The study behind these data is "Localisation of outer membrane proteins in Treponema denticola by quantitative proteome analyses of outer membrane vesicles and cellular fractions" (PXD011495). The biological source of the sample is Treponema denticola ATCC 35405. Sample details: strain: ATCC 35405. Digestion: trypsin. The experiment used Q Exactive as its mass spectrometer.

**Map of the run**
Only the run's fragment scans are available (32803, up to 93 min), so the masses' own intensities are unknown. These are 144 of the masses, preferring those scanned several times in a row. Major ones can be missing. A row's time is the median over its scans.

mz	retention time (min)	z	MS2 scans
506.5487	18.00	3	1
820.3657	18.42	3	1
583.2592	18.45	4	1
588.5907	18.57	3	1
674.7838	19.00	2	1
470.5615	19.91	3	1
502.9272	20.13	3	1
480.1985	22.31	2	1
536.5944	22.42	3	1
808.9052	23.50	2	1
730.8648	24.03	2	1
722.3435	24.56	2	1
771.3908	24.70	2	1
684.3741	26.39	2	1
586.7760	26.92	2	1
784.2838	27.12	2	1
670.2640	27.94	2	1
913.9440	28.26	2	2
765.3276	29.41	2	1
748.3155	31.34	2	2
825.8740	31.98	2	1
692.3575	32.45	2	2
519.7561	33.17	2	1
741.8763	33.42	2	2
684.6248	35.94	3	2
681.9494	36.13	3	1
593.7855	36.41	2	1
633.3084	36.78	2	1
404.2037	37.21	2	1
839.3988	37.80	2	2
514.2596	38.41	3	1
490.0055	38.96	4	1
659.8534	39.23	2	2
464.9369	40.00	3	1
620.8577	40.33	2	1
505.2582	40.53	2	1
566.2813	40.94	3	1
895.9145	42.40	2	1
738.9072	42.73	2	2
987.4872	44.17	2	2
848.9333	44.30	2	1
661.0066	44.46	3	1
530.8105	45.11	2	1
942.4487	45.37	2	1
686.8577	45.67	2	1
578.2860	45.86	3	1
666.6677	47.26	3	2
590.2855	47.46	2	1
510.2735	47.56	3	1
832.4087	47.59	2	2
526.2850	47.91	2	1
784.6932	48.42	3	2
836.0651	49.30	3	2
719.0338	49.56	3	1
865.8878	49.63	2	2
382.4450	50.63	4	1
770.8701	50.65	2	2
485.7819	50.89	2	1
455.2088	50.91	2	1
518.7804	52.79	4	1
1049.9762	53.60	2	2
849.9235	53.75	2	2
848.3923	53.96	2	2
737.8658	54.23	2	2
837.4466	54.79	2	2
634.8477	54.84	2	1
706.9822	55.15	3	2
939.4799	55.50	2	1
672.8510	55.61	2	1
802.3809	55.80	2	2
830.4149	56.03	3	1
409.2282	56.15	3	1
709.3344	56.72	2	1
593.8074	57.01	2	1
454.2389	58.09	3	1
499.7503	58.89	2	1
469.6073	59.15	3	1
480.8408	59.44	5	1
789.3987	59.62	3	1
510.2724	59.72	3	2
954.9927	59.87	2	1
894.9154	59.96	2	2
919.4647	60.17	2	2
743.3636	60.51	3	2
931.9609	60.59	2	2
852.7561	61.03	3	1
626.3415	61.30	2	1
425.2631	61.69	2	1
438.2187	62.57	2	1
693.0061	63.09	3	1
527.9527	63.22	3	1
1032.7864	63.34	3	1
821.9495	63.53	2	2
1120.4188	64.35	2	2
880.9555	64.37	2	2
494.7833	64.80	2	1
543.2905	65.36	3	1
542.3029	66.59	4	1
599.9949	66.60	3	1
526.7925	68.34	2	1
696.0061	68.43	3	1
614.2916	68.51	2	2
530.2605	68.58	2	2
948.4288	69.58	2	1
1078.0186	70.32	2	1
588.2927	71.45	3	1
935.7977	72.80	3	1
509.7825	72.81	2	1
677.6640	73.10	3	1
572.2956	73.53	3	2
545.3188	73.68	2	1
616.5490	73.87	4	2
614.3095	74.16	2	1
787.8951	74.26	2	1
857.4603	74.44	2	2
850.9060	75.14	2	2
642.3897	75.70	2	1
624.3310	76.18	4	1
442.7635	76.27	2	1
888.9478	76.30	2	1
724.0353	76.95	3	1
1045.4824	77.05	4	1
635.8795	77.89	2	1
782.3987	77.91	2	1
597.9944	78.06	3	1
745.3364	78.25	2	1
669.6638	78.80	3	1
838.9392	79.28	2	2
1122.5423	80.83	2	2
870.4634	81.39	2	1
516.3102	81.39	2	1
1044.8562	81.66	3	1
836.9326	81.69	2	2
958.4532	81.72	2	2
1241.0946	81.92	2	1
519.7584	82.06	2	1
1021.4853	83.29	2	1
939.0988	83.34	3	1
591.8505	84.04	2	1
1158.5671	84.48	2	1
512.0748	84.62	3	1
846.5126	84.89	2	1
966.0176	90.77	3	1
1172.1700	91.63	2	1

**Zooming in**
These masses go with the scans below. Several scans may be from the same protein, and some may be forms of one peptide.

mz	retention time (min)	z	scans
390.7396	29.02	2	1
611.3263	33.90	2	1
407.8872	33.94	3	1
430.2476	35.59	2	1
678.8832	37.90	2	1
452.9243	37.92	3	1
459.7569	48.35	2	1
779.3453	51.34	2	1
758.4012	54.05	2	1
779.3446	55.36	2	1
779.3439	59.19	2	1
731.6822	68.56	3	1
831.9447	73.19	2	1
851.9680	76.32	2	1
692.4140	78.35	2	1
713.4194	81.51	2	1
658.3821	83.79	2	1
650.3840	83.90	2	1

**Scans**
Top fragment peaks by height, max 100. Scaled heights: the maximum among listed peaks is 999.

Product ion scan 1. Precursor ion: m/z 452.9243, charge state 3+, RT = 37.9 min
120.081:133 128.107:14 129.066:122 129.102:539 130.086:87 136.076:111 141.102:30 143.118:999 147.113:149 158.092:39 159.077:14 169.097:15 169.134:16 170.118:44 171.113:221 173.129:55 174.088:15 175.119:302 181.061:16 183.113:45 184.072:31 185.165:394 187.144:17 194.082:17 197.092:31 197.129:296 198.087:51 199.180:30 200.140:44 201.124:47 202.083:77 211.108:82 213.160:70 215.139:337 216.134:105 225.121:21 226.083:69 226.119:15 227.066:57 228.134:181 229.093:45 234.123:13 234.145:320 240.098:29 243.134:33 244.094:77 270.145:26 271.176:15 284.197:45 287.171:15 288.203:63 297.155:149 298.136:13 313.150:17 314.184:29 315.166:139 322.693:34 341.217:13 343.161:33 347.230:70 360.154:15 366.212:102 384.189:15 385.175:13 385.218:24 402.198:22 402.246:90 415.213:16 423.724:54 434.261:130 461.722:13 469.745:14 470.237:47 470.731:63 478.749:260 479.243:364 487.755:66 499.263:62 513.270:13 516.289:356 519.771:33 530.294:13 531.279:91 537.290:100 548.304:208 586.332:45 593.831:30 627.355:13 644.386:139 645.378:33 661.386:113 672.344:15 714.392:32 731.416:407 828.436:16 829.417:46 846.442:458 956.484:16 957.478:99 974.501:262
Assignments: [(143.118, "a2"), (846.442, "y7"), (731.416, "y6"), (185.165, "internal LV-CO"), (479.243, "y8-NH3²⁺"), (516.289, "y4"), (175.119, "y1"), (974.501, "y8"), (478.749, "y8-H2O²⁺"), (171.113, "b2"), (228.134, "internal VQ"), (644.386, "y5"), (216.134, "internal SK"), (366.212, "y6²⁺"), (537.290, "y9²⁺"), (957.478, "y8-NH3"), (402.246, "y3"), (244.094, "internal QD"), (213.160, "internal LV"), (487.755, "y8²⁺"), (288.203, "y2"), (499.263, "y4-NH3"), (423.724, "y7²⁺"), (829.417, "y7-NH3"), (229.093, "internal NN"), (284.197, "b3"), (200.140, "internal VQ-CO"), (158.092, "y1-NH3"), (322.693, "y5²⁺"), (343.161, "internal VQD"), (714.392, "y6-NH3"), (593.831, "y10²⁺"), (314.184, "y5-NH3²⁺"), (385.218, "y3-NH3"), (956.484, "y8-H2O"), (415.213, "y7-NH3²⁺"), (828.436, "y7-H2O"), (271.176, "y2-NH3"), (627.355, "y5-NH3"), (341.217, "internal LVQ")]
Suggested sequence: GLLVQDSKNNIR [99%]

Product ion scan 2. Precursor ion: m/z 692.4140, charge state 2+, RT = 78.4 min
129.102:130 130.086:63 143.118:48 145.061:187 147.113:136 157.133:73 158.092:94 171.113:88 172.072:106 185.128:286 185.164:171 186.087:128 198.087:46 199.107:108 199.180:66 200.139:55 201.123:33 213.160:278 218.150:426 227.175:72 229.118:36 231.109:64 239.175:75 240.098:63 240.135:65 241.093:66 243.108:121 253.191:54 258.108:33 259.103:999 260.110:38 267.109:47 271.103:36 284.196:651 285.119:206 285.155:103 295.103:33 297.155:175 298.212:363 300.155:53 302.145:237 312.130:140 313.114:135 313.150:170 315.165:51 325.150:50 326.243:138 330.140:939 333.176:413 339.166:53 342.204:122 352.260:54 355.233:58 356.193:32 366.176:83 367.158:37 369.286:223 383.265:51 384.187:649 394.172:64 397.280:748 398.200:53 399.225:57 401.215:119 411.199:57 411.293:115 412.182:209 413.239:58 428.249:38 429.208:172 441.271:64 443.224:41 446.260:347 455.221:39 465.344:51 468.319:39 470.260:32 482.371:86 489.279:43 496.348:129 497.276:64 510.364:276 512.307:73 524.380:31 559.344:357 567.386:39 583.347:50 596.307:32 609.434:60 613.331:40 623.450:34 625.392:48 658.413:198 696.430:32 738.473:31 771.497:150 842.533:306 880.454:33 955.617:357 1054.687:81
Assignments: [(259.103, "b3"), (330.140, "b4"), (397.280, "internal VIAL"), (284.196, "internal AVI"), (218.150, "y2"), (333.176, "y3"), (298.212, "internal IAL"), (955.617, "y9"), (559.344, "y5"), (446.260, "y4"), (842.533, "y8"), (185.128, "internal IA"), (213.160, "internal VI"), (302.145, "a4"), (412.182, "b5-NH3"), (658.413, "y6"), (145.061, "b2"), (429.208, "b5"), (185.164, "internal VI-CO"), (771.497, "y7"), (312.130, "b4-H2O"), (326.243, "internal LVL"), (147.113, "y1"), (313.114, "b4-NH3"), (129.102, "y1-H2O"), (186.087, "internal NA"), (342.204, "internal LID"), (243.108, "internal GNA"), (401.215, "a5"), (172.072, "internal GN"), (285.155, "internal NAV"), (158.092, "internal NA-CO"), (171.113, "internal AV"), (1054.687, "y10"), (157.133, "internal IA-CO"), (227.175, "internal LI"), (199.180, "internal LI-CO"), (241.093, "b3-H2O"), (441.271, "internal VLID"), (231.109, "a3"), (130.086, "y1-NH3"), (355.233, "internal AVIA"), (413.239, "internal LIDA"), (411.199, "b5-H2O"), (200.139, "y2-H2O"), (300.155, "internal IDA"), (315.165, "y3-H2O"), (143.118, "internal AV-CO"), (613.331, "b7"), (428.249, "y4-H2O"), (229.118, "internal ID"), (201.123, "y2-NH3"), (596.307, "b7-NH3")]
Suggested sequence: SGNAVIALVLIDAK [99%]

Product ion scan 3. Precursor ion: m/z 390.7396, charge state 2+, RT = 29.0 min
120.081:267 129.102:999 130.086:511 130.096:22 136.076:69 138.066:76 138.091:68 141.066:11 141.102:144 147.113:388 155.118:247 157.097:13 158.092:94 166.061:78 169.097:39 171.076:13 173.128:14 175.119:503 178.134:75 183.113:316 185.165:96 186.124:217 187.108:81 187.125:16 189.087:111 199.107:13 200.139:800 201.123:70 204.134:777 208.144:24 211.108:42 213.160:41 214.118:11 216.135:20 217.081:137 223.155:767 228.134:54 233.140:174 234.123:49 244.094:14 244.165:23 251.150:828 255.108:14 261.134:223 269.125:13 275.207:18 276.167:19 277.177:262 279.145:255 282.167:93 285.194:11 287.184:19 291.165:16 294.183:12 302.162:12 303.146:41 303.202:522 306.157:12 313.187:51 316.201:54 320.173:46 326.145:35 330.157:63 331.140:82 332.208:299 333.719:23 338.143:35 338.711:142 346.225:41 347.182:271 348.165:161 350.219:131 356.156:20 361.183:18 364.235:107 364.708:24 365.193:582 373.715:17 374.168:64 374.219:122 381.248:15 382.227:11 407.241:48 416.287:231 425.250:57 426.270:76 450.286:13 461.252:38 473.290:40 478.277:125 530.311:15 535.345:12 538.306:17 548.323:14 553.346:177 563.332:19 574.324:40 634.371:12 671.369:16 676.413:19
Assignments: [(129.102, "y1-H2O"), (200.139, "a2"), (204.134, "y2"), (365.193, "b3"), (303.202, "y3"), (130.086, "y1-NH3"), (147.113, "y1"), (347.182, "b3-H2O"), (277.177, "y5²⁺"), (416.287, "y4"), (186.124, "y2-H2O"), (553.346, "y5"), (348.165, "b3-NH3"), (350.219, "internal HIV"), (478.277, "b4"), (364.235, "internal LHI"), (187.108, "y2-NH3"), (228.134, "b2"), (407.241, "internal HIVG"), (211.108, "b2-NH3"), (461.252, "b4-NH3"), (333.719, "y6²⁺"), (187.125, "y2-H2O isotope"), (450.286, "a4"), (634.371, "b6"), (382.227, "precursor-NH3²⁺"), (285.194, "y3-H2O")]
Suggested sequence: NLHIVGK [99%]

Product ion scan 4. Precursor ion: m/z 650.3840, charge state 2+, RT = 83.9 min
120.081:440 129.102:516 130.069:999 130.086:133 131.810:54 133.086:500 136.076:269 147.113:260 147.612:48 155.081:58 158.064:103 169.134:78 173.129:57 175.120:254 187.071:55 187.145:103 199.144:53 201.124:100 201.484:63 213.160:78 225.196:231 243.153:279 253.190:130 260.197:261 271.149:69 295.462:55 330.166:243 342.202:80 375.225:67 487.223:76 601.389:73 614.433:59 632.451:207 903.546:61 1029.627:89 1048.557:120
Assignments: [(130.069, "a1"), (129.102, "y1-H2O"), (243.153, "a2"), (260.197, "y2"), (147.113, "y1"), (330.166, "internal LSE"), (130.086, "y1-NH3"), (158.064, "b1"), (1029.627, "y9"), (342.202, "internal ELV"), (487.223, "b4"), (601.389, "y5"), (271.149, "b2"), (375.225, "y3")]
Suggested sequence: [Delta:H(2)C(2)]-MLSELVLLDLK [90%]

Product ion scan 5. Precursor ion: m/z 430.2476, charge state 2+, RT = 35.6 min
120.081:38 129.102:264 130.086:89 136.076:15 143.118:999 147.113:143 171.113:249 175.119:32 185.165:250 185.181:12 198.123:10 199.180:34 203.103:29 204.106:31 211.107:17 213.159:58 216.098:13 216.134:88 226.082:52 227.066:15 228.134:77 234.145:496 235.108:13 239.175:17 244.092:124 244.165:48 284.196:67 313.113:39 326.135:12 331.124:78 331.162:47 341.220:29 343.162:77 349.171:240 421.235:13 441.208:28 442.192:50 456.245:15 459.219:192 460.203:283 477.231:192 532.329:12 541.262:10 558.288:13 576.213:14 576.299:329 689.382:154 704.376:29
Relative to scan 1, the neutral mass is about 497.27 Da lighter. Shared peaks include that scan's b2 and b3. Moved by the same mass: that scan's y5 to 147.113 (y1 here), y6 to 234.145 (y2 here), y7 to 349.171 (y3 here), y8 to 477.231 (y4 here).
Assignments: [(143.118, "a2"), (234.145, "y2"), (576.299, "y5"), (460.203, "y4-NH3"), (129.102, "y1-H2O"), (185.165, "internal LV-CO"), (171.113, "b2"), (349.171, "y3"), (459.219, "y4-H2O"), (477.231, "y4"), (689.382, "y6"), (147.113, "y1"), (244.092, "internal QD"), (130.086, "y1-NH3"), (216.134, "y2-H2O"), (331.124, "internal QDS"), (343.162, "internal VQD"), (228.134, "internal VQ"), (284.196, "b3"), (213.159, "internal LV"), (331.162, "y3-H2O"), (313.113, "internal QDS-H2O"), (341.220, "internal LVQ"), (456.245, "internal LVQD"), (558.288, "y5-H2O"), (216.098, "internal QD-CO")]
Suggested sequence: GLLVQDSK [99%]

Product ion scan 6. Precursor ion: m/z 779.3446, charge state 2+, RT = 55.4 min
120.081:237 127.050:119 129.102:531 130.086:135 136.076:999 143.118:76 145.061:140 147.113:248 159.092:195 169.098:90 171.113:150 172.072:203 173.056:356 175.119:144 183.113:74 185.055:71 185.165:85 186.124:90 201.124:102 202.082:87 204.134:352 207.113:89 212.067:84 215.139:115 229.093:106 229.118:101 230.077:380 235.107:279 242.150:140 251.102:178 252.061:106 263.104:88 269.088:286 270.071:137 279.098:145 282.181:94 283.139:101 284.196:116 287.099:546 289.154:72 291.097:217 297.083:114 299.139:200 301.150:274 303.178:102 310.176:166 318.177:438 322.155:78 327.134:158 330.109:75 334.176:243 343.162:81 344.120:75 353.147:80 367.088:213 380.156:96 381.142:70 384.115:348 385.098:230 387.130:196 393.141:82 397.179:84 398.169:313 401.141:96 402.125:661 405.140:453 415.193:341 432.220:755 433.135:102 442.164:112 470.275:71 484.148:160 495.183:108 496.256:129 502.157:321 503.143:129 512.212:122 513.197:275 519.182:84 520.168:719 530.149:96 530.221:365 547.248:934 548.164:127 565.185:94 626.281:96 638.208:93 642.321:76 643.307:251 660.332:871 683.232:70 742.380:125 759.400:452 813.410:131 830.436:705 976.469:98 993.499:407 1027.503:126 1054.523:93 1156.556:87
Assignments: [(136.076, "immonium Y"), (547.248, "y5"), (660.332, "y6"), (432.220, "y4"), (830.436, "y8"), (402.125, "b4"), (287.099, "b3"), (129.102, "y1-H2O"), (759.400, "y7"), (318.177, "y3"), (993.499, "y9"), (230.077, "internal ND"), (530.221, "y5-NH3"), (173.056, "b2"), (204.134, "y2"), (384.115, "b4-H2O"), (415.193, "y4-NH3"), (398.169, "internal YYA"), (269.088, "b3-H2O"), (235.107, "internal YA"), (513.197, "internal DYYA"), (301.150, "y3-NH3"), (643.307, "y6-NH3"), (147.113, "y1"), (334.176, "internal YAV"), (385.098, "b4-NH3"), (172.072, "internal GN"), (299.139, "internal YY-CO"), (251.102, "internal DY-CO"), (327.134, "internal YY"), (171.113, "internal AV"), (279.098, "internal DY"), (145.061, "a2"), (270.071, "b3-NH3"), (130.086, "y1-NH3"), (813.410, "y8-NH3"), (548.164, "b5-NH3"), (742.380, "y7-NH3"), (284.196, "internal AVI"), (442.164, "internal DYY"), (229.093, "internal NN"), (201.124, "internal ID-CO"), (229.118, "internal ID"), (976.469, "y9-NH3"), (401.141, "internal DNNG"), (565.185, "b5"), (186.124, "y2-H2O"), (207.113, "internal YA-CO"), (202.082, "internal ND-CO"), (1156.556, "y10"), (393.141, "internal NDY"), (343.162, "internal IDN"), (642.321, "y6-H2O"), (143.118, "internal AV-CO"), (344.120, "internal DNN")]
Suggested sequence: N[Deamidated]GNDYYAVIDNNGK [80%]; alternatively NGN[Deamidated]DYYAVIDNNGK [15%]
Localization is not certain.

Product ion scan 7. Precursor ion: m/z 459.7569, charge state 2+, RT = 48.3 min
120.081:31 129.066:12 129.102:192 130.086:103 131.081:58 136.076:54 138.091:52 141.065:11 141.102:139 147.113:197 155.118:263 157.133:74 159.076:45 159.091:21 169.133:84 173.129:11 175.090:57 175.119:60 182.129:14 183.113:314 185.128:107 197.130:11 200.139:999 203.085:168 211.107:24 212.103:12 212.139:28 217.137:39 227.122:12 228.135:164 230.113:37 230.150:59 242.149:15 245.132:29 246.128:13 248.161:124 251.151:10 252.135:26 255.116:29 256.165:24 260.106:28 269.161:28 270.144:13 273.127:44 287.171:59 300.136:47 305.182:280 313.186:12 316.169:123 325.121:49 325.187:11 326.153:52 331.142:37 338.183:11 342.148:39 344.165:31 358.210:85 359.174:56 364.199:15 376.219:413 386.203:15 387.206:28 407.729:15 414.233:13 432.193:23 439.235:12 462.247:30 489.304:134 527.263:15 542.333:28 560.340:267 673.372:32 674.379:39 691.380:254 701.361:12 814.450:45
Assignments: [(200.139, "a2"), (376.219, "y4"), (305.182, "y3"), (560.340, "y6"), (691.380, "y7"), (147.113, "y1"), (129.102, "y1-H2O"), (203.085, "internal MA"), (228.135, "b2"), (489.304, "y5"), (248.161, "y2"), (316.169, "internal LMA"), (185.128, "internal AI"), (130.086, "y1-NH3"), (358.210, "y4-H2O"), (157.133, "internal AI-CO"), (230.150, "y2-H2O"), (287.171, "y3-H2O"), (131.081, "internal GT-CO"), (175.090, "internal MA-CO"), (359.174, "b3"), (159.076, "internal GT"), (217.137, "internal LM-CO"), (342.148, "b3-NH3"), (230.113, "internal AGT"), (673.372, "y7-H2O"), (245.132, "internal LM"), (387.206, "internal MAIA"), (542.333, "y6-H2O"), (211.107, "b2-NH3"), (256.165, "internal AIA"), (242.149, "internal IAG"), (129.066, "internal AG"), (212.103, "internal AGT-H2O"), (313.186, "internal AIAG"), (141.065, "internal GT-H2O")]
Suggested sequence: NLMAIAGTK [99%]

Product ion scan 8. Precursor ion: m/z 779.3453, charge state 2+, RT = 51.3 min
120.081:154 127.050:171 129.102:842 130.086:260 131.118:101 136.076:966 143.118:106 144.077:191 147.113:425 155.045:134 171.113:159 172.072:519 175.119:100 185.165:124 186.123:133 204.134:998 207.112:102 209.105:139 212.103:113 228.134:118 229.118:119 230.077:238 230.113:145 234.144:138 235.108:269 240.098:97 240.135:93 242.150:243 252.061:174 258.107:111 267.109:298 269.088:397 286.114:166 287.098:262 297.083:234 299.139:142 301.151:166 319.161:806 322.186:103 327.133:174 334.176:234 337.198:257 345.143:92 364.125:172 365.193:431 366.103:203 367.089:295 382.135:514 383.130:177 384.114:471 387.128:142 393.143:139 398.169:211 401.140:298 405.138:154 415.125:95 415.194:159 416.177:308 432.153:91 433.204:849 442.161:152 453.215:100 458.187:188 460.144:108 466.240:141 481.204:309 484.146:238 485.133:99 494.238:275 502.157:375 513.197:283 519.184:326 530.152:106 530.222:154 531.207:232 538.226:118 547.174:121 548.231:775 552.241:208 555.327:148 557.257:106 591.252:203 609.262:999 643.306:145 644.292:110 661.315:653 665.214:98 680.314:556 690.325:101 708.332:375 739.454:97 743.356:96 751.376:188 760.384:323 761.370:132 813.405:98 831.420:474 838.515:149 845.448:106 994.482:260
Assignments: [(204.134, "y2"), (136.076, "immonium Y"), (433.204, "y4"), (129.102, "y1-H2O"), (319.161, "y3"), (548.231, "y5"), (661.315, "y6"), (172.072, "b2"), (831.420, "y8"), (384.114, "b4-NH3"), (147.113, "y1"), (269.088, "b3-NH3"), (760.384, "y7"), (416.177, "y4-NH3"), (401.140, "b4"), (513.197, "internal DYYA"), (235.108, "internal YA"), (287.098, "internal GND"), (130.086, "y1-NH3"), (994.482, "y9"), (230.077, "internal ND"), (334.176, "internal YAV"), (531.207, "y5-NH3"), (398.169, "internal YYA"), (144.077, "a2"), (458.187, "internal IDNN[Deamidated]"), (383.130, "b4-H2O"), (327.133, "internal YY"), (301.151, "y3-H2O"), (286.114, "b3"), (171.113, "internal AV"), (415.194, "y4-H2O"), (530.222, "y5-H2O"), (442.161, "internal DYY"), (643.306, "y6-H2O"), (299.139, "internal YY-CO"), (393.143, "internal NDY"), (155.045, "b2-NH3"), (186.123, "y2-H2O"), (547.174, "b5-NH3"), (229.118, "internal ID"), (644.292, "y6-NH3"), (143.118, "internal AV-CO"), (207.112, "internal YA-CO"), (813.405, "y8-H2O"), (743.356, "y7-NH3")]
Suggested sequence: NGNDYYAVIDNN[Deamidated]GK [98%]

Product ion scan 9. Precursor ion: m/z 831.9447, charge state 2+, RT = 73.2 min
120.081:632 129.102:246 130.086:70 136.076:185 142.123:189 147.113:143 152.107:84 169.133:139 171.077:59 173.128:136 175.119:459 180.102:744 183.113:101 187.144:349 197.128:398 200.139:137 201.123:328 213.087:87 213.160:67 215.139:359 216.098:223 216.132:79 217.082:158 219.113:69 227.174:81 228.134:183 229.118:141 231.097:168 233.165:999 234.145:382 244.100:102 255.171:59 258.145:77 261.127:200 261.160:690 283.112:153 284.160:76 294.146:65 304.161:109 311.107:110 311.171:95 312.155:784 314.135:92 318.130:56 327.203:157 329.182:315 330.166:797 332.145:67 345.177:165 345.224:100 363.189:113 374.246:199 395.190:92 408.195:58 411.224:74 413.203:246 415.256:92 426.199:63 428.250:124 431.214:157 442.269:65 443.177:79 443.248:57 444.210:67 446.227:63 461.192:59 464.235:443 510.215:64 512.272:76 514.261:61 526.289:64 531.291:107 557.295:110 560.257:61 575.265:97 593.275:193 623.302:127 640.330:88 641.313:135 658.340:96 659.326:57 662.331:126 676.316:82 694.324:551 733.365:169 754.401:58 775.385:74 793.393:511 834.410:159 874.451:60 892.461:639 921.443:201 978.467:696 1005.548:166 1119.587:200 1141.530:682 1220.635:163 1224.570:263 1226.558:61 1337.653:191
Assignments: [(330.166, "b3"), (312.155, "b3-H2O"), (892.461, "y8"), (694.324, "y6"), (793.393, "y7"), (464.235, "y4"), (197.128, "b2-H2O"), (234.145, "y2"), (215.139, "b2"), (187.144, "a2"), (329.182, "internal LTN"), (129.102, "y1-H2O"), (1119.587, "y10"), (593.275, "y5"), (1005.548, "y9"), (345.177, "y3-H2O"), (1220.635, "y11"), (431.214, "internal TDLT"), (327.203, "internal NIV"), (147.113, "y1"), (641.313, "b6-NH3"), (428.250, "internal TNIV"), (363.189, "y3"), (575.265, "y5-H2O"), (658.340, "b6"), (311.171, "internal LTN-H2O"), (314.135, "internal TET-H2O"), (415.256, "a4"), (640.330, "b6-H2O"), (676.316, "y6-H2O"), (216.132, "y2-H2O"), (775.385, "y7-H2O"), (130.086, "y1-NH3"), (444.210, "internal DLTN"), (332.145, "internal TET"), (442.269, "internal LTNI"), (526.289, "b5-H2O"), (446.227, "y4-H2O"), (874.451, "y8-H2O"), (754.401, "b7-NH3"), (443.248, "b4"), (318.130, "internal TES")]
Suggested sequence: LTDLTNIVVTETESK [99%]

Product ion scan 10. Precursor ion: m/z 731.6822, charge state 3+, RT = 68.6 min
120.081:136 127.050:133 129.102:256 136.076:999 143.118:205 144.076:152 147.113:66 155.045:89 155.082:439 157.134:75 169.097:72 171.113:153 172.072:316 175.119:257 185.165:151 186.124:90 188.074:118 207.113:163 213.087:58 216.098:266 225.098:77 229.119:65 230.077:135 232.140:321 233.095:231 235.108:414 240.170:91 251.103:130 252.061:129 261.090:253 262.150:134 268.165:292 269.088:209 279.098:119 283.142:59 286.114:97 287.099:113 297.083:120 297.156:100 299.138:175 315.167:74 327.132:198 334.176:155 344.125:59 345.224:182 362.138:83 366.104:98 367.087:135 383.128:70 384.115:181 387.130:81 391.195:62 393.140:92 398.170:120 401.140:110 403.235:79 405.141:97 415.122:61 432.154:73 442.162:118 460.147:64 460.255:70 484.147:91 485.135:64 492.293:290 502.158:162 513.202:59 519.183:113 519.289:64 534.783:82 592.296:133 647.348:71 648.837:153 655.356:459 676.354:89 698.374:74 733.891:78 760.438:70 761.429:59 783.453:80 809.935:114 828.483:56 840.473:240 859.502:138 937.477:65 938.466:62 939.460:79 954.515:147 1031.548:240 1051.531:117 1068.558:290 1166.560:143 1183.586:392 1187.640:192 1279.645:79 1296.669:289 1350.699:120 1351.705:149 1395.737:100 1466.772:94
Against scan 8, this peptide measures about 635.35 Da heavier. Recurring here: scan 8's b2, b3 and b4. Shifted by that mass: scan 8's y3 to 954.515 (y8 here), y4 to 1068.558 (y9 here), y5 to 1183.586 (y10 here), y6 to 1296.669 (y11 here), y7 to 1395.737 (y12 here).
Assignments: [(136.076, "immonium Y"), (655.356, "y5"), (235.108, "internal YA"), (1183.586, "y10"), (232.140, "y2"), (172.072, "b2"), (1068.558, "y9"), (492.293, "y4"), (1296.669, "y11"), (175.119, "y1"), (840.473, "y7"), (269.088, "b3-NH3"), (143.118, "internal AV-CO"), (327.132, "internal YY"), (345.224, "y3"), (384.115, "b4-NH3"), (299.138, "internal YY-CO"), (207.113, "internal YA-CO"), (334.176, "internal YAV"), (171.113, "internal AV"), (648.837, "y11²⁺"), (144.076, "a2"), (954.515, "y8"), (1166.560, "y10-NH3"), (120.081, "immonium F"), (230.077, "internal ND"), (592.296, "y10²⁺"), (251.103, "internal DY-CO"), (398.170, "internal YYA"), (279.098, "internal DY"), (442.162, "internal DYY"), (1051.531, "y9-NH3"), (287.099, "internal GND"), (401.140, "b4"), (1395.737, "y12"), (286.114, "b3"), (1466.772, "y13"), (393.140, "internal NDY"), (186.124, "internal GK"), (155.045, "b2-NH3"), (534.783, "y9²⁺"), (783.453, "y6"), (1279.645, "y11-NH3"), (733.891, "y13²⁺"), (698.374, "y12²⁺"), (383.128, "b4-H2O"), (229.119, "internal ID")]
Suggested sequence: NGNDYYAVIDNNGKYFIGR [99%]

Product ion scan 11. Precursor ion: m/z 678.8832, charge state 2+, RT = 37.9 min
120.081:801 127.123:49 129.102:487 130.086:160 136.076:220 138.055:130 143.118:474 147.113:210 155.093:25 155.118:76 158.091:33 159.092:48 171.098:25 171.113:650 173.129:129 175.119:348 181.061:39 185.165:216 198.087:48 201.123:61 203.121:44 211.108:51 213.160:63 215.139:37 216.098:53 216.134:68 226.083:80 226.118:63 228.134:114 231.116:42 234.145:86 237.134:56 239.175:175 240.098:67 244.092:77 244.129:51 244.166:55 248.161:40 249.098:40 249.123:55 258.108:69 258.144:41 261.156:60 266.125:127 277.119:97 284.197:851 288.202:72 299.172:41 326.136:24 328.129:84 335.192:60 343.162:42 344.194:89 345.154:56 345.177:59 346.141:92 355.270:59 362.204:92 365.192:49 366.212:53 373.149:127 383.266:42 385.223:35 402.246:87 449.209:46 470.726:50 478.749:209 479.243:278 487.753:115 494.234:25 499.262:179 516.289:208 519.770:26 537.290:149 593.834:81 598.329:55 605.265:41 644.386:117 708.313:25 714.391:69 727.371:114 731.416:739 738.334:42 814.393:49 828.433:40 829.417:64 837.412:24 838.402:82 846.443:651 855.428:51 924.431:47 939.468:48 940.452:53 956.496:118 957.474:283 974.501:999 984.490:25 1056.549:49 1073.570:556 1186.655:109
Same neutral mass as scan 1, in a different charge state and at about the same time. The peaks in common include scan 1's y5, y6, y6²⁺, y7, y8, y8²⁺, y9²⁺ and y10²⁺.
Assignments: [(974.501, "y8"), (284.197, "b3"), (731.416, "y6"), (846.443, "y7"), (171.113, "b2"), (1073.570, "y9"), (143.118, "a2"), (175.119, "y1"), (957.474, "y8-NH3"), (479.243, "y8-NH3²⁺"), (185.165, "internal LV-CO"), (478.749, "y8-H2O²⁺"), (516.289, "y4"), (499.262, "y4-NH3"), (537.290, "y9²⁺"), (956.496, "y8-H2O"), (644.386, "y5"), (487.753, "y8²⁺"), (228.134, "internal VQ"), (1186.655, "y10"), (402.246, "y3"), (593.834, "y10²⁺"), (244.092, "internal QD"), (288.202, "y2"), (714.391, "y6-NH3"), (216.134, "internal SK"), (829.417, "y7-NH3"), (213.160, "internal LV"), (355.270, "a4"), (366.212, "y6²⁺"), (216.098, "internal QD-CO"), (1056.549, "y9-NH3"), (383.266, "b4"), (343.162, "internal VQD"), (828.433, "y7-H2O"), (385.223, "y3-NH3"), (158.091, "y1-NH3")]
Suggested sequence: GLLVQDSKNNIR [99%]

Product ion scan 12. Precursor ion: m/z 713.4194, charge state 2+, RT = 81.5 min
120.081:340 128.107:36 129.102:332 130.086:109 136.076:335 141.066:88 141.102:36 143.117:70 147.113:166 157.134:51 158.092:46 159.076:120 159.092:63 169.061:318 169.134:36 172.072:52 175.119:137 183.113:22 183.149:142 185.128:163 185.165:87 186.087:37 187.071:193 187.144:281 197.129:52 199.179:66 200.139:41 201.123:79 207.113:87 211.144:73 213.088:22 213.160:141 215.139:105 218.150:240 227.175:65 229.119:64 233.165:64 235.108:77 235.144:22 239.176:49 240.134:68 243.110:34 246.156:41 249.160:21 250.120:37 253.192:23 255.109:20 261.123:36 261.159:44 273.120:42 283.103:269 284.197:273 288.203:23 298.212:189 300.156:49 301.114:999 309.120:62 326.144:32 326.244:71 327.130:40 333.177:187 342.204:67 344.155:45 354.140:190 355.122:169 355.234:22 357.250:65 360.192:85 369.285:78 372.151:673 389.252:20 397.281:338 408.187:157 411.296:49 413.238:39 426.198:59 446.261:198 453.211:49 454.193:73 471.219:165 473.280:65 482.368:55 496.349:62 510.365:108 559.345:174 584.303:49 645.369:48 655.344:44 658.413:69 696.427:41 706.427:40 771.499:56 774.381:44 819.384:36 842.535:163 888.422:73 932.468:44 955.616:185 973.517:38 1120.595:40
Against scan 2, the neutral mass is about 42.01 Da heavier. The peaks in common include scan 2's y2, y3, y4, y5, y6, y7, y8 and y9. Shifted by that mass: scan 2's b2 to 187.071, b3 to 301.114, b4 to 372.151, b5 to 471.219, b7 to 655.344.
Assignments: [(301.114, "b3"), (372.151, "b4"), (397.281, "internal VIAL"), (129.102, "y1-H2O"), (169.061, "b2-H2O"), (284.197, "internal AVI"), (283.103, "b3-H2O"), (218.150, "y2"), (446.261, "y4"), (187.071, "b2"), (354.140, "b4-H2O"), (298.212, "internal IAL"), (333.177, "y3"), (955.616, "y9"), (559.345, "y5"), (355.122, "b4-NH3"), (147.113, "y1"), (471.219, "b5"), (185.128, "internal IA"), (842.535, "y8"), (213.160, "internal VI"), (159.076, "a2"), (130.086, "y1-NH3"), (185.165, "internal VI-CO"), (201.123, "y2-NH3"), (454.193, "b5-NH3"), (326.244, "internal LVL"), (658.413, "y6"), (342.204, "internal LID"), (199.179, "internal LI-CO"), (227.175, "internal LI"), (229.119, "internal ID"), (771.499, "y7"), (172.072, "internal GN"), (157.134, "internal IA-CO"), (453.211, "b5-H2O"), (584.303, "b6"), (300.156, "internal IDA"), (158.092, "internal NA-CO"), (344.155, "a4"), (655.344, "b7"), (273.120, "a3"), (200.139, "y2-H2O"), (413.238, "internal LIDA"), (186.087, "internal NA"), (243.110, "internal GNA"), (355.234, "internal AVIA")]
Suggested sequence: [Acetyl]-SGNAVIALVLIDAK [85%]; alternatively something else [15%]

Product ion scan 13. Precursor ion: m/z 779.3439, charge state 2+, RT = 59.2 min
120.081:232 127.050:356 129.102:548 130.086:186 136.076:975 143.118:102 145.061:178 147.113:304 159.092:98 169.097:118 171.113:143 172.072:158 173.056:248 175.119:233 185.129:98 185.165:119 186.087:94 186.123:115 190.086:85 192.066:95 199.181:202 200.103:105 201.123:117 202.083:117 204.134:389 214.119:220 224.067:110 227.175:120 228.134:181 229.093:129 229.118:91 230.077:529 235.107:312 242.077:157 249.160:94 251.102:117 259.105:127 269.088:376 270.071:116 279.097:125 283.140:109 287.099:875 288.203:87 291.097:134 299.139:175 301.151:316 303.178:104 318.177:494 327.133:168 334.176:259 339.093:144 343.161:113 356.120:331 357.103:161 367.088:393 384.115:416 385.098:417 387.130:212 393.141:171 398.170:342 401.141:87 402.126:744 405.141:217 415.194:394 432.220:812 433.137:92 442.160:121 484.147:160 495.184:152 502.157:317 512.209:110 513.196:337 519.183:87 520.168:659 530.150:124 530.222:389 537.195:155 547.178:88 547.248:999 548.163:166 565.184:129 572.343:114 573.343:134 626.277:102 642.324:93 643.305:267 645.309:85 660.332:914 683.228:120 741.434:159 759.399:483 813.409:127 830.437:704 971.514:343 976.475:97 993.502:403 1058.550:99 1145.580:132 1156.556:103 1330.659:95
Assignments: [(547.248, "y5"), (136.076, "immonium Y"), (660.332, "y6"), (287.099, "b3"), (432.220, "y4"), (402.126, "b4"), (830.437, "y8"), (129.102, "y1-H2O"), (230.077, "internal ND"), (318.177, "y3"), (759.399, "y7"), (385.098, "b4-NH3"), (384.115, "b4-H2O"), (993.502, "y9"), (415.194, "y4-NH3"), (530.222, "y5-NH3"), (204.134, "y2"), (269.088, "b3-H2O"), (398.170, "internal YYA"), (513.196, "internal DYYA"), (301.151, "y3-NH3"), (235.107, "internal YA"), (147.113, "y1"), (643.305, "y6-NH3"), (334.176, "internal YAV"), (173.056, "b2"), (130.086, "y1-NH3"), (145.061, "a2"), (299.139, "internal YY-CO"), (393.141, "internal NDY"), (327.133, "internal YY"), (548.163, "b5-NH3"), (172.072, "internal GN"), (537.195, "a5"), (171.113, "internal AV"), (565.184, "b5"), (229.093, "internal NN"), (259.105, "a3"), (813.409, "y8-NH3"), (279.097, "internal DY"), (442.160, "internal DYY"), (251.102, "internal DY-CO"), (202.083, "internal ND-CO"), (201.123, "internal ID-CO"), (270.071, "b3-NH3"), (186.123, "y2-H2O"), (343.161, "internal IDN"), (1156.556, "y10"), (143.118, "internal AV-CO"), (976.475, "y9-NH3"), (642.324, "y6-H2O"), (229.118, "internal ID"), (547.178, "b5-H2O"), (401.141, "internal DNNG")]
Suggested sequence: N[Deamidated]GNDYYAVIDNNGK [90%]; alternatively NGN[Deamidated]DYYAVIDNNGK [10%]
Localization is not certain.

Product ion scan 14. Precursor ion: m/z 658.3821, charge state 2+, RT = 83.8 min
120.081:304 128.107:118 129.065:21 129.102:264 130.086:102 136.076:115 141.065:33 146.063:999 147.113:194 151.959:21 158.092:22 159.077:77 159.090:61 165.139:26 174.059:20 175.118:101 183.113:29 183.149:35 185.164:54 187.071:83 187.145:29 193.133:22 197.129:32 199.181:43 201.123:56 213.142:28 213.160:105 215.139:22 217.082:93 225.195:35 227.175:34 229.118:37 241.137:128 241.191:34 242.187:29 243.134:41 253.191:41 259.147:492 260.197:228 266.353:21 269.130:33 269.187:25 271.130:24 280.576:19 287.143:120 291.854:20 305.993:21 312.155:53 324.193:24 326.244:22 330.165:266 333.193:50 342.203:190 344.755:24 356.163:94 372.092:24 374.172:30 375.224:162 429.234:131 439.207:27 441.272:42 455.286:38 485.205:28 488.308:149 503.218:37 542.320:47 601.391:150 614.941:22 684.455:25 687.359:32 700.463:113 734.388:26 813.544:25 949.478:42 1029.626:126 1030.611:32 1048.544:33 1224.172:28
Against scan 4, this peptide measures about 16.00 Da heavier. Recurring here: that scan's y1, y2, y3, y5 and y9. Moved by the same mass: that scan's b1 to 174.059, b2 to 287.143, b4 to 503.218.
Assignments: [(146.063, "a1"), (259.147, "a2"), (330.165, "internal LSE"), (129.102, "y1-H2O"), (260.197, "y2"), (147.113, "y1"), (342.203, "internal ELV"), (375.224, "y3"), (601.391, "y5"), (488.308, "y4"), (429.234, "internal SELV"), (1029.626, "y9"), (287.143, "b2"), (700.463, "y6"), (213.160, "internal LV"), (130.086, "y1-NH3"), (356.163, "b3-H2O"), (217.082, "internal SE"), (201.123, "internal LS"), (185.164, "internal LV-CO"), (312.155, "internal LSE-H2O"), (199.181, "internal LL-CO"), (441.272, "internal VLLD"), (243.134, "internal EL"), (455.286, "internal ELVL"), (503.218, "b4"), (229.118, "internal LD"), (227.175, "internal LL"), (269.130, "b2-H2O"), (374.172, "b3"), (242.187, "y2-H2O"), (183.113, "internal LS-H2O"), (485.205, "b4-H2O"), (813.544, "y7"), (324.193, "internal ELV-H2O"), (326.244, "internal LVL"), (215.139, "internal EL-CO"), (174.059, "b1")]
Suggested sequence: [Delta:H(2)C(2)]-M[Oxidation]LSELVLLDLK [90%]

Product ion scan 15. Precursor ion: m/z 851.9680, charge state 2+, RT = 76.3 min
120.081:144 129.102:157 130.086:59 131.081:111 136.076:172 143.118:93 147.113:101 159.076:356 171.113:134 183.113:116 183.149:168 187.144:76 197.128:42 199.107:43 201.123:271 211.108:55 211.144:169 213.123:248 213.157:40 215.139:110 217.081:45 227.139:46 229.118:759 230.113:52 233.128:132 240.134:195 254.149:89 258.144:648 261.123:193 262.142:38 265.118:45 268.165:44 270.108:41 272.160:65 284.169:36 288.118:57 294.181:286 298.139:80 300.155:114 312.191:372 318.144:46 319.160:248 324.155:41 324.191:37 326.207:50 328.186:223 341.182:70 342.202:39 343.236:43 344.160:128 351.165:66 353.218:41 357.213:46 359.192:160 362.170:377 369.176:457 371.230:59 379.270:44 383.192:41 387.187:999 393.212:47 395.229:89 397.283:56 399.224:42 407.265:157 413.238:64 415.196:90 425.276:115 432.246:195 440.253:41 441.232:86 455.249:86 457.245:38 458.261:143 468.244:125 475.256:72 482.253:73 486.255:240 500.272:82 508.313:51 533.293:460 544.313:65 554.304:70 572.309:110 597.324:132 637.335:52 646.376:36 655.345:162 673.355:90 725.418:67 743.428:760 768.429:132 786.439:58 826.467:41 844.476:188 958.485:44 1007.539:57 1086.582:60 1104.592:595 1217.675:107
Assignments: [(387.187, "b4"), (743.428, "y7"), (229.118, "internal VE"), (258.144, "b3"), (1104.592, "y10"), (533.293, "y5"), (369.176, "b4-H2O"), (362.170, "internal PYT"), (312.191, "internal TPI"), (159.076, "b2"), (294.181, "internal TPI-H2O"), (201.123, "internal VE-CO"), (319.160, "y3"), (486.255, "b5"), (328.186, "internal VEV"), (240.134, "b3-H2O"), (432.246, "y4"), (261.123, "internal PY"), (844.476, "y8"), (136.076, "immonium Y"), (211.144, "internal LP"), (183.149, "internal LP-CO"), (359.192, "a4"), (129.102, "y1-H2O"), (458.261, "a5"), (171.113, "internal AV"), (597.324, "internal PITIGD"), (233.128, "internal PY-CO"), (344.160, "internal PYT-H2O"), (468.244, "b5-H2O"), (425.276, "internal PITI"), (300.155, "internal AVE"), (131.081, "a2"), (572.309, "internal PYTPI"), (215.139, "internal IT"), (1217.675, "y11"), (147.113, "y1"), (143.118, "internal AV-CO"), (673.355, "internal PYTPIT"), (254.149, "internal TIG-H2O"), (187.144, "internal IT-CO"), (475.256, "internal LPYT"), (725.418, "y7-H2O"), (272.160, "internal TIG"), (413.238, "internal TPIT"), (1086.582, "y10-H2O"), (130.086, "y1-NH3"), (1007.539, "y9"), (211.108, "internal VE-H2O"), (265.118, "internal YT"), (199.107, "internal TP"), (399.224, "internal AVEV"), (197.128, "internal IT-H2O"), (826.467, "y8-H2O"), (342.202, "internal EVL"), (262.142, "y2"), (324.191, "internal EVL-H2O"), (646.376, "y6")]
Suggested sequence: SAVEVLPYTPITIGDK [99%]

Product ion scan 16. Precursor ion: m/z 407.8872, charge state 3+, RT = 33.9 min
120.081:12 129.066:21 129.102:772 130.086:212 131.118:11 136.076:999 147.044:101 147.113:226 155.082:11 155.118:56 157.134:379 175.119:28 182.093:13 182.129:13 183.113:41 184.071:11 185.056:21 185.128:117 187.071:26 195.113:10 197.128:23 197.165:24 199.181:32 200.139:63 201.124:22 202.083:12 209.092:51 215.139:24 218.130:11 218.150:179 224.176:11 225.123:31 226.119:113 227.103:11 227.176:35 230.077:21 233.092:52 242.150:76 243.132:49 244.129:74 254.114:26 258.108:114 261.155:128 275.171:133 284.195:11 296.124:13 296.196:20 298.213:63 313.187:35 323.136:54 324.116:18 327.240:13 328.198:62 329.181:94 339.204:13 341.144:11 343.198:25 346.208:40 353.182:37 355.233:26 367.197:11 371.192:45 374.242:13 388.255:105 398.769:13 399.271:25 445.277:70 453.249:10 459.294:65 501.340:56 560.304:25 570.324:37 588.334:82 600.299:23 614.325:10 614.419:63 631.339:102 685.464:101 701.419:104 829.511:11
Assignments: [(136.076, "immonium Y"), (129.102, "y1-H2O"), (147.113, "y1"), (130.086, "y1-NH3"), (218.150, "y2"), (701.419, "y6"), (329.181, "y3-NH3"), (588.334, "y5"), (459.294, "y4"), (200.139, "y2-H2O"), (328.198, "y3-H2O"), (371.192, "internal ELQ"), (346.208, "y3"), (353.182, "internal ELQ-H2O"), (570.324, "y5-H2O"), (313.187, "internal LQA"), (201.124, "y2-NH3"), (829.511, "y7")]
Suggested sequence: YNDKLELQAK [99%]

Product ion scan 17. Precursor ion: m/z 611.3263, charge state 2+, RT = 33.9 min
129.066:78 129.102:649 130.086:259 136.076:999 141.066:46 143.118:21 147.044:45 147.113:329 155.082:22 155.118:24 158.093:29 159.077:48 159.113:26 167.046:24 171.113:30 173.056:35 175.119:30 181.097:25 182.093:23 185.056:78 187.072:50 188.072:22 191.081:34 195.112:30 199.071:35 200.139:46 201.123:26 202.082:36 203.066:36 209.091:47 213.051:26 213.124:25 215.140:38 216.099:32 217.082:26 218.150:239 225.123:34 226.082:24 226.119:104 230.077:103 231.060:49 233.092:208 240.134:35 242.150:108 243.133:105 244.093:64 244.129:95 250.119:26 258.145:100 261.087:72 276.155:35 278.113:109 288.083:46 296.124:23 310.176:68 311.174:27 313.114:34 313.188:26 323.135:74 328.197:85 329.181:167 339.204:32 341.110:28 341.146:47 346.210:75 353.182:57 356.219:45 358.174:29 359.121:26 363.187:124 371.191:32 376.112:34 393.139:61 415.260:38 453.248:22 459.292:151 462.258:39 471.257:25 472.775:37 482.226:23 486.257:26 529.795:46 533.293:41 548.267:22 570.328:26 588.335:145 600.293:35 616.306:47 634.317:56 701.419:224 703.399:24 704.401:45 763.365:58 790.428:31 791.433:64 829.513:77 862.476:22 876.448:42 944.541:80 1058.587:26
The same neutral mass as scan 16, in a different charge state and at about the same time. The peaks in common include that scan's y1, y2, y3, y4, y5, y6 and y7.
Assignments: [(136.076, "immonium Y"), (129.102, "y1-H2O"), (147.113, "y1"), (130.086, "y1-NH3"), (218.150, "y2"), (701.419, "y6"), (329.181, "y3-NH3"), (459.292, "y4"), (588.335, "y5"), (278.113, "b2"), (242.150, "internal LQ"), (243.133, "internal LE"), (230.077, "internal ND"), (244.129, "internal DK"), (328.197, "y3-H2O"), (944.541, "y8"), (829.513, "y7"), (346.210, "y3"), (261.087, "b2-NH3"), (393.139, "b3"), (763.365, "b6"), (353.182, "internal ELQ-H2O"), (634.317, "b5"), (616.306, "b5-H2O"), (529.795, "y9²⁺"), (200.139, "y2-H2O"), (356.219, "internal LEL"), (876.448, "b7"), (415.260, "y7²⁺"), (215.140, "internal LE-CO"), (472.775, "y8²⁺"), (202.082, "internal ND-CO"), (225.123, "internal LE-H2O"), (376.112, "b3-NH3"), (371.191, "internal ELQ"), (358.174, "internal NDK"), (250.119, "a2"), (1058.587, "y9"), (313.188, "internal LQA"), (570.328, "y5-H2O"), (201.123, "y2-NH3"), (486.257, "internal DKLE"), (471.257, "internal NDKL")]
Suggested sequence: YNDKLELQAK [99%]
Probably mixed in: AGDDASGLAVSEK, charge 2, m/z 610.29; its peaks: b2 129.066, b3 244.093, y2 276.155, b4 359.121, y3 363.187, y4 462.258, y5 533.293, y7 703.399, y8 790.428

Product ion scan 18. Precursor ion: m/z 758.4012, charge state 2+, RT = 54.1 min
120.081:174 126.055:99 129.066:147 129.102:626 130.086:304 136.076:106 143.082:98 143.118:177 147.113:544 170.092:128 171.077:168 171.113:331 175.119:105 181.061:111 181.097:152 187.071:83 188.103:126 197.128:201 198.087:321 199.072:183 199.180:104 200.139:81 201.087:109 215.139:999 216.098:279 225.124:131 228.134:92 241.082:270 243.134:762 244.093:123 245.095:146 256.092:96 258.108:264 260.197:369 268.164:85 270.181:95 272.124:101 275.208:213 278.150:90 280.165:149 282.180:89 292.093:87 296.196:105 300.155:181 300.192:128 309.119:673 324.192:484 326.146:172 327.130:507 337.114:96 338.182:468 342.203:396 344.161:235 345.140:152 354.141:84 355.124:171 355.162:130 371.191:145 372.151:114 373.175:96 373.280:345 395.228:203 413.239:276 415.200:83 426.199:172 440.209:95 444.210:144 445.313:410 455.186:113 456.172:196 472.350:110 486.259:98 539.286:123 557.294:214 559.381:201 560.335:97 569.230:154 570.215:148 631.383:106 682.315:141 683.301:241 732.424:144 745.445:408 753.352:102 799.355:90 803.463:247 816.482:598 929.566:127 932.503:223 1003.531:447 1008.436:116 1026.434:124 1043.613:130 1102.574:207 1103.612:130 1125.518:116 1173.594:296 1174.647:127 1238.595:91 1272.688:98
Assignments: [(129.102, "y1-H2O"), (816.482, "y8"), (147.113, "y1"), (327.130, "b3-NH3"), (745.445, "y7"), (260.197, "y2"), (373.280, "y3"), (198.087, "b2-H2O"), (130.086, "y1-NH3"), (216.098, "b2"), (258.108, "internal AGE"), (683.301, "b6-NH3"), (559.381, "y5"), (456.172, "b4-NH3"), (199.072, "b2-NH3"), (326.146, "b3-H2O"), (569.230, "b5-H2O"), (345.140, "internal SQE"), (570.215, "b5-NH3"), (371.191, "internal IAGE"), (682.315, "b6-H2O"), (1043.613, "y10"), (300.192, "internal SVL"), (929.566, "y9"), (188.103, "a2"), (1125.518, "b11-H2O"), (372.151, "internal QEN"), (455.186, "b4-H2O"), (472.350, "y4"), (753.352, "b7-H2O"), (373.175, "internal GESV"), (1238.595, "b12-H2O"), (282.180, "internal SVL-H2O"), (354.141, "internal QEN-H2O")]
Suggested sequence: QSQENIAGESVLIK [99%]
Probably mixed in: EIVAVAEATADGIKK, charge 2, m/z 757.93; its peaks: b2 243.134, y2 275.208, b3 342.203, b4 413.239, y4 445.313, y7 732.424, y8 803.463, y9 932.503

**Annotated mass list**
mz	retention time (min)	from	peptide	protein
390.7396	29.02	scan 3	NLHIVGK	Antigen, putative (Q73J77)
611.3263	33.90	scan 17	YNDKLELQAK	Antigen, putative (Q73J77)
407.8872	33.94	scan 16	YNDKLELQAK	Antigen, putative (Q73J77)
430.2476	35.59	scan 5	GLLVQDSK	Antigen, putative (Q73J77)
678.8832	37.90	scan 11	GLLVQDSKNNIR	Antigen, putative (Q73J77)
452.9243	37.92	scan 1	GLLVQDSKNNIR	Antigen, putative (Q73J77)
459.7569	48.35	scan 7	NLMAIAGTK	Antigen, putative (Q73J77)
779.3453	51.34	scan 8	NGNDYYAVIDNN[Deamidated]GK	Antigen, putative (Q73J77)
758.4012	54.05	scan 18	QSQENIAGESVLIK	Antigen, putative (Q73J77)
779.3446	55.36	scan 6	N[Deamidated]GNDYYAVIDNNGK (site uncertain)	Antigen, putative (Q73J77)
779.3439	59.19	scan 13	N[Deamidated]GNDYYAVIDNNGK (site uncertain)	Antigen, putative (Q73J77)
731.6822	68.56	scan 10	NGNDYYAVIDNNGKYFIGR	Antigen, putative (Q73J77)
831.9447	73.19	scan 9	LTDLTNIVVTETESK	Antigen, putative (Q73J77)
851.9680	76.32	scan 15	SAVEVLPYTPITIGDK	Antigen, putative (Q73J77)
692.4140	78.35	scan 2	SGNAVIALVLIDAK	Antigen, putative (Q73J77)
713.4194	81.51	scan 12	[Acetyl]-SGNAVIALVLIDAK	Antigen, putative (Q73J77)
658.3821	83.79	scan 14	[Delta:H(2)C(2)]-M[Oxidation]LSELVLLDLK	Antigen, putative (Q73J77)
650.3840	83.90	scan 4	[Delta:H(2)C(2)]-MLSELVLLDLK	Antigen, putative (Q73J77)

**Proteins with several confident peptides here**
- Scans 1, 2, 3, 4, 5, 6, 7, 8, 9, 10, 11, 12, 13, 14, 15, 16, 17 and 18: 12 peptides of Antigen, putative (TDE_2699, Q73J77). These scans cover residues 404-414, 431-460, 467-537 and 541-555 of its 555 residues.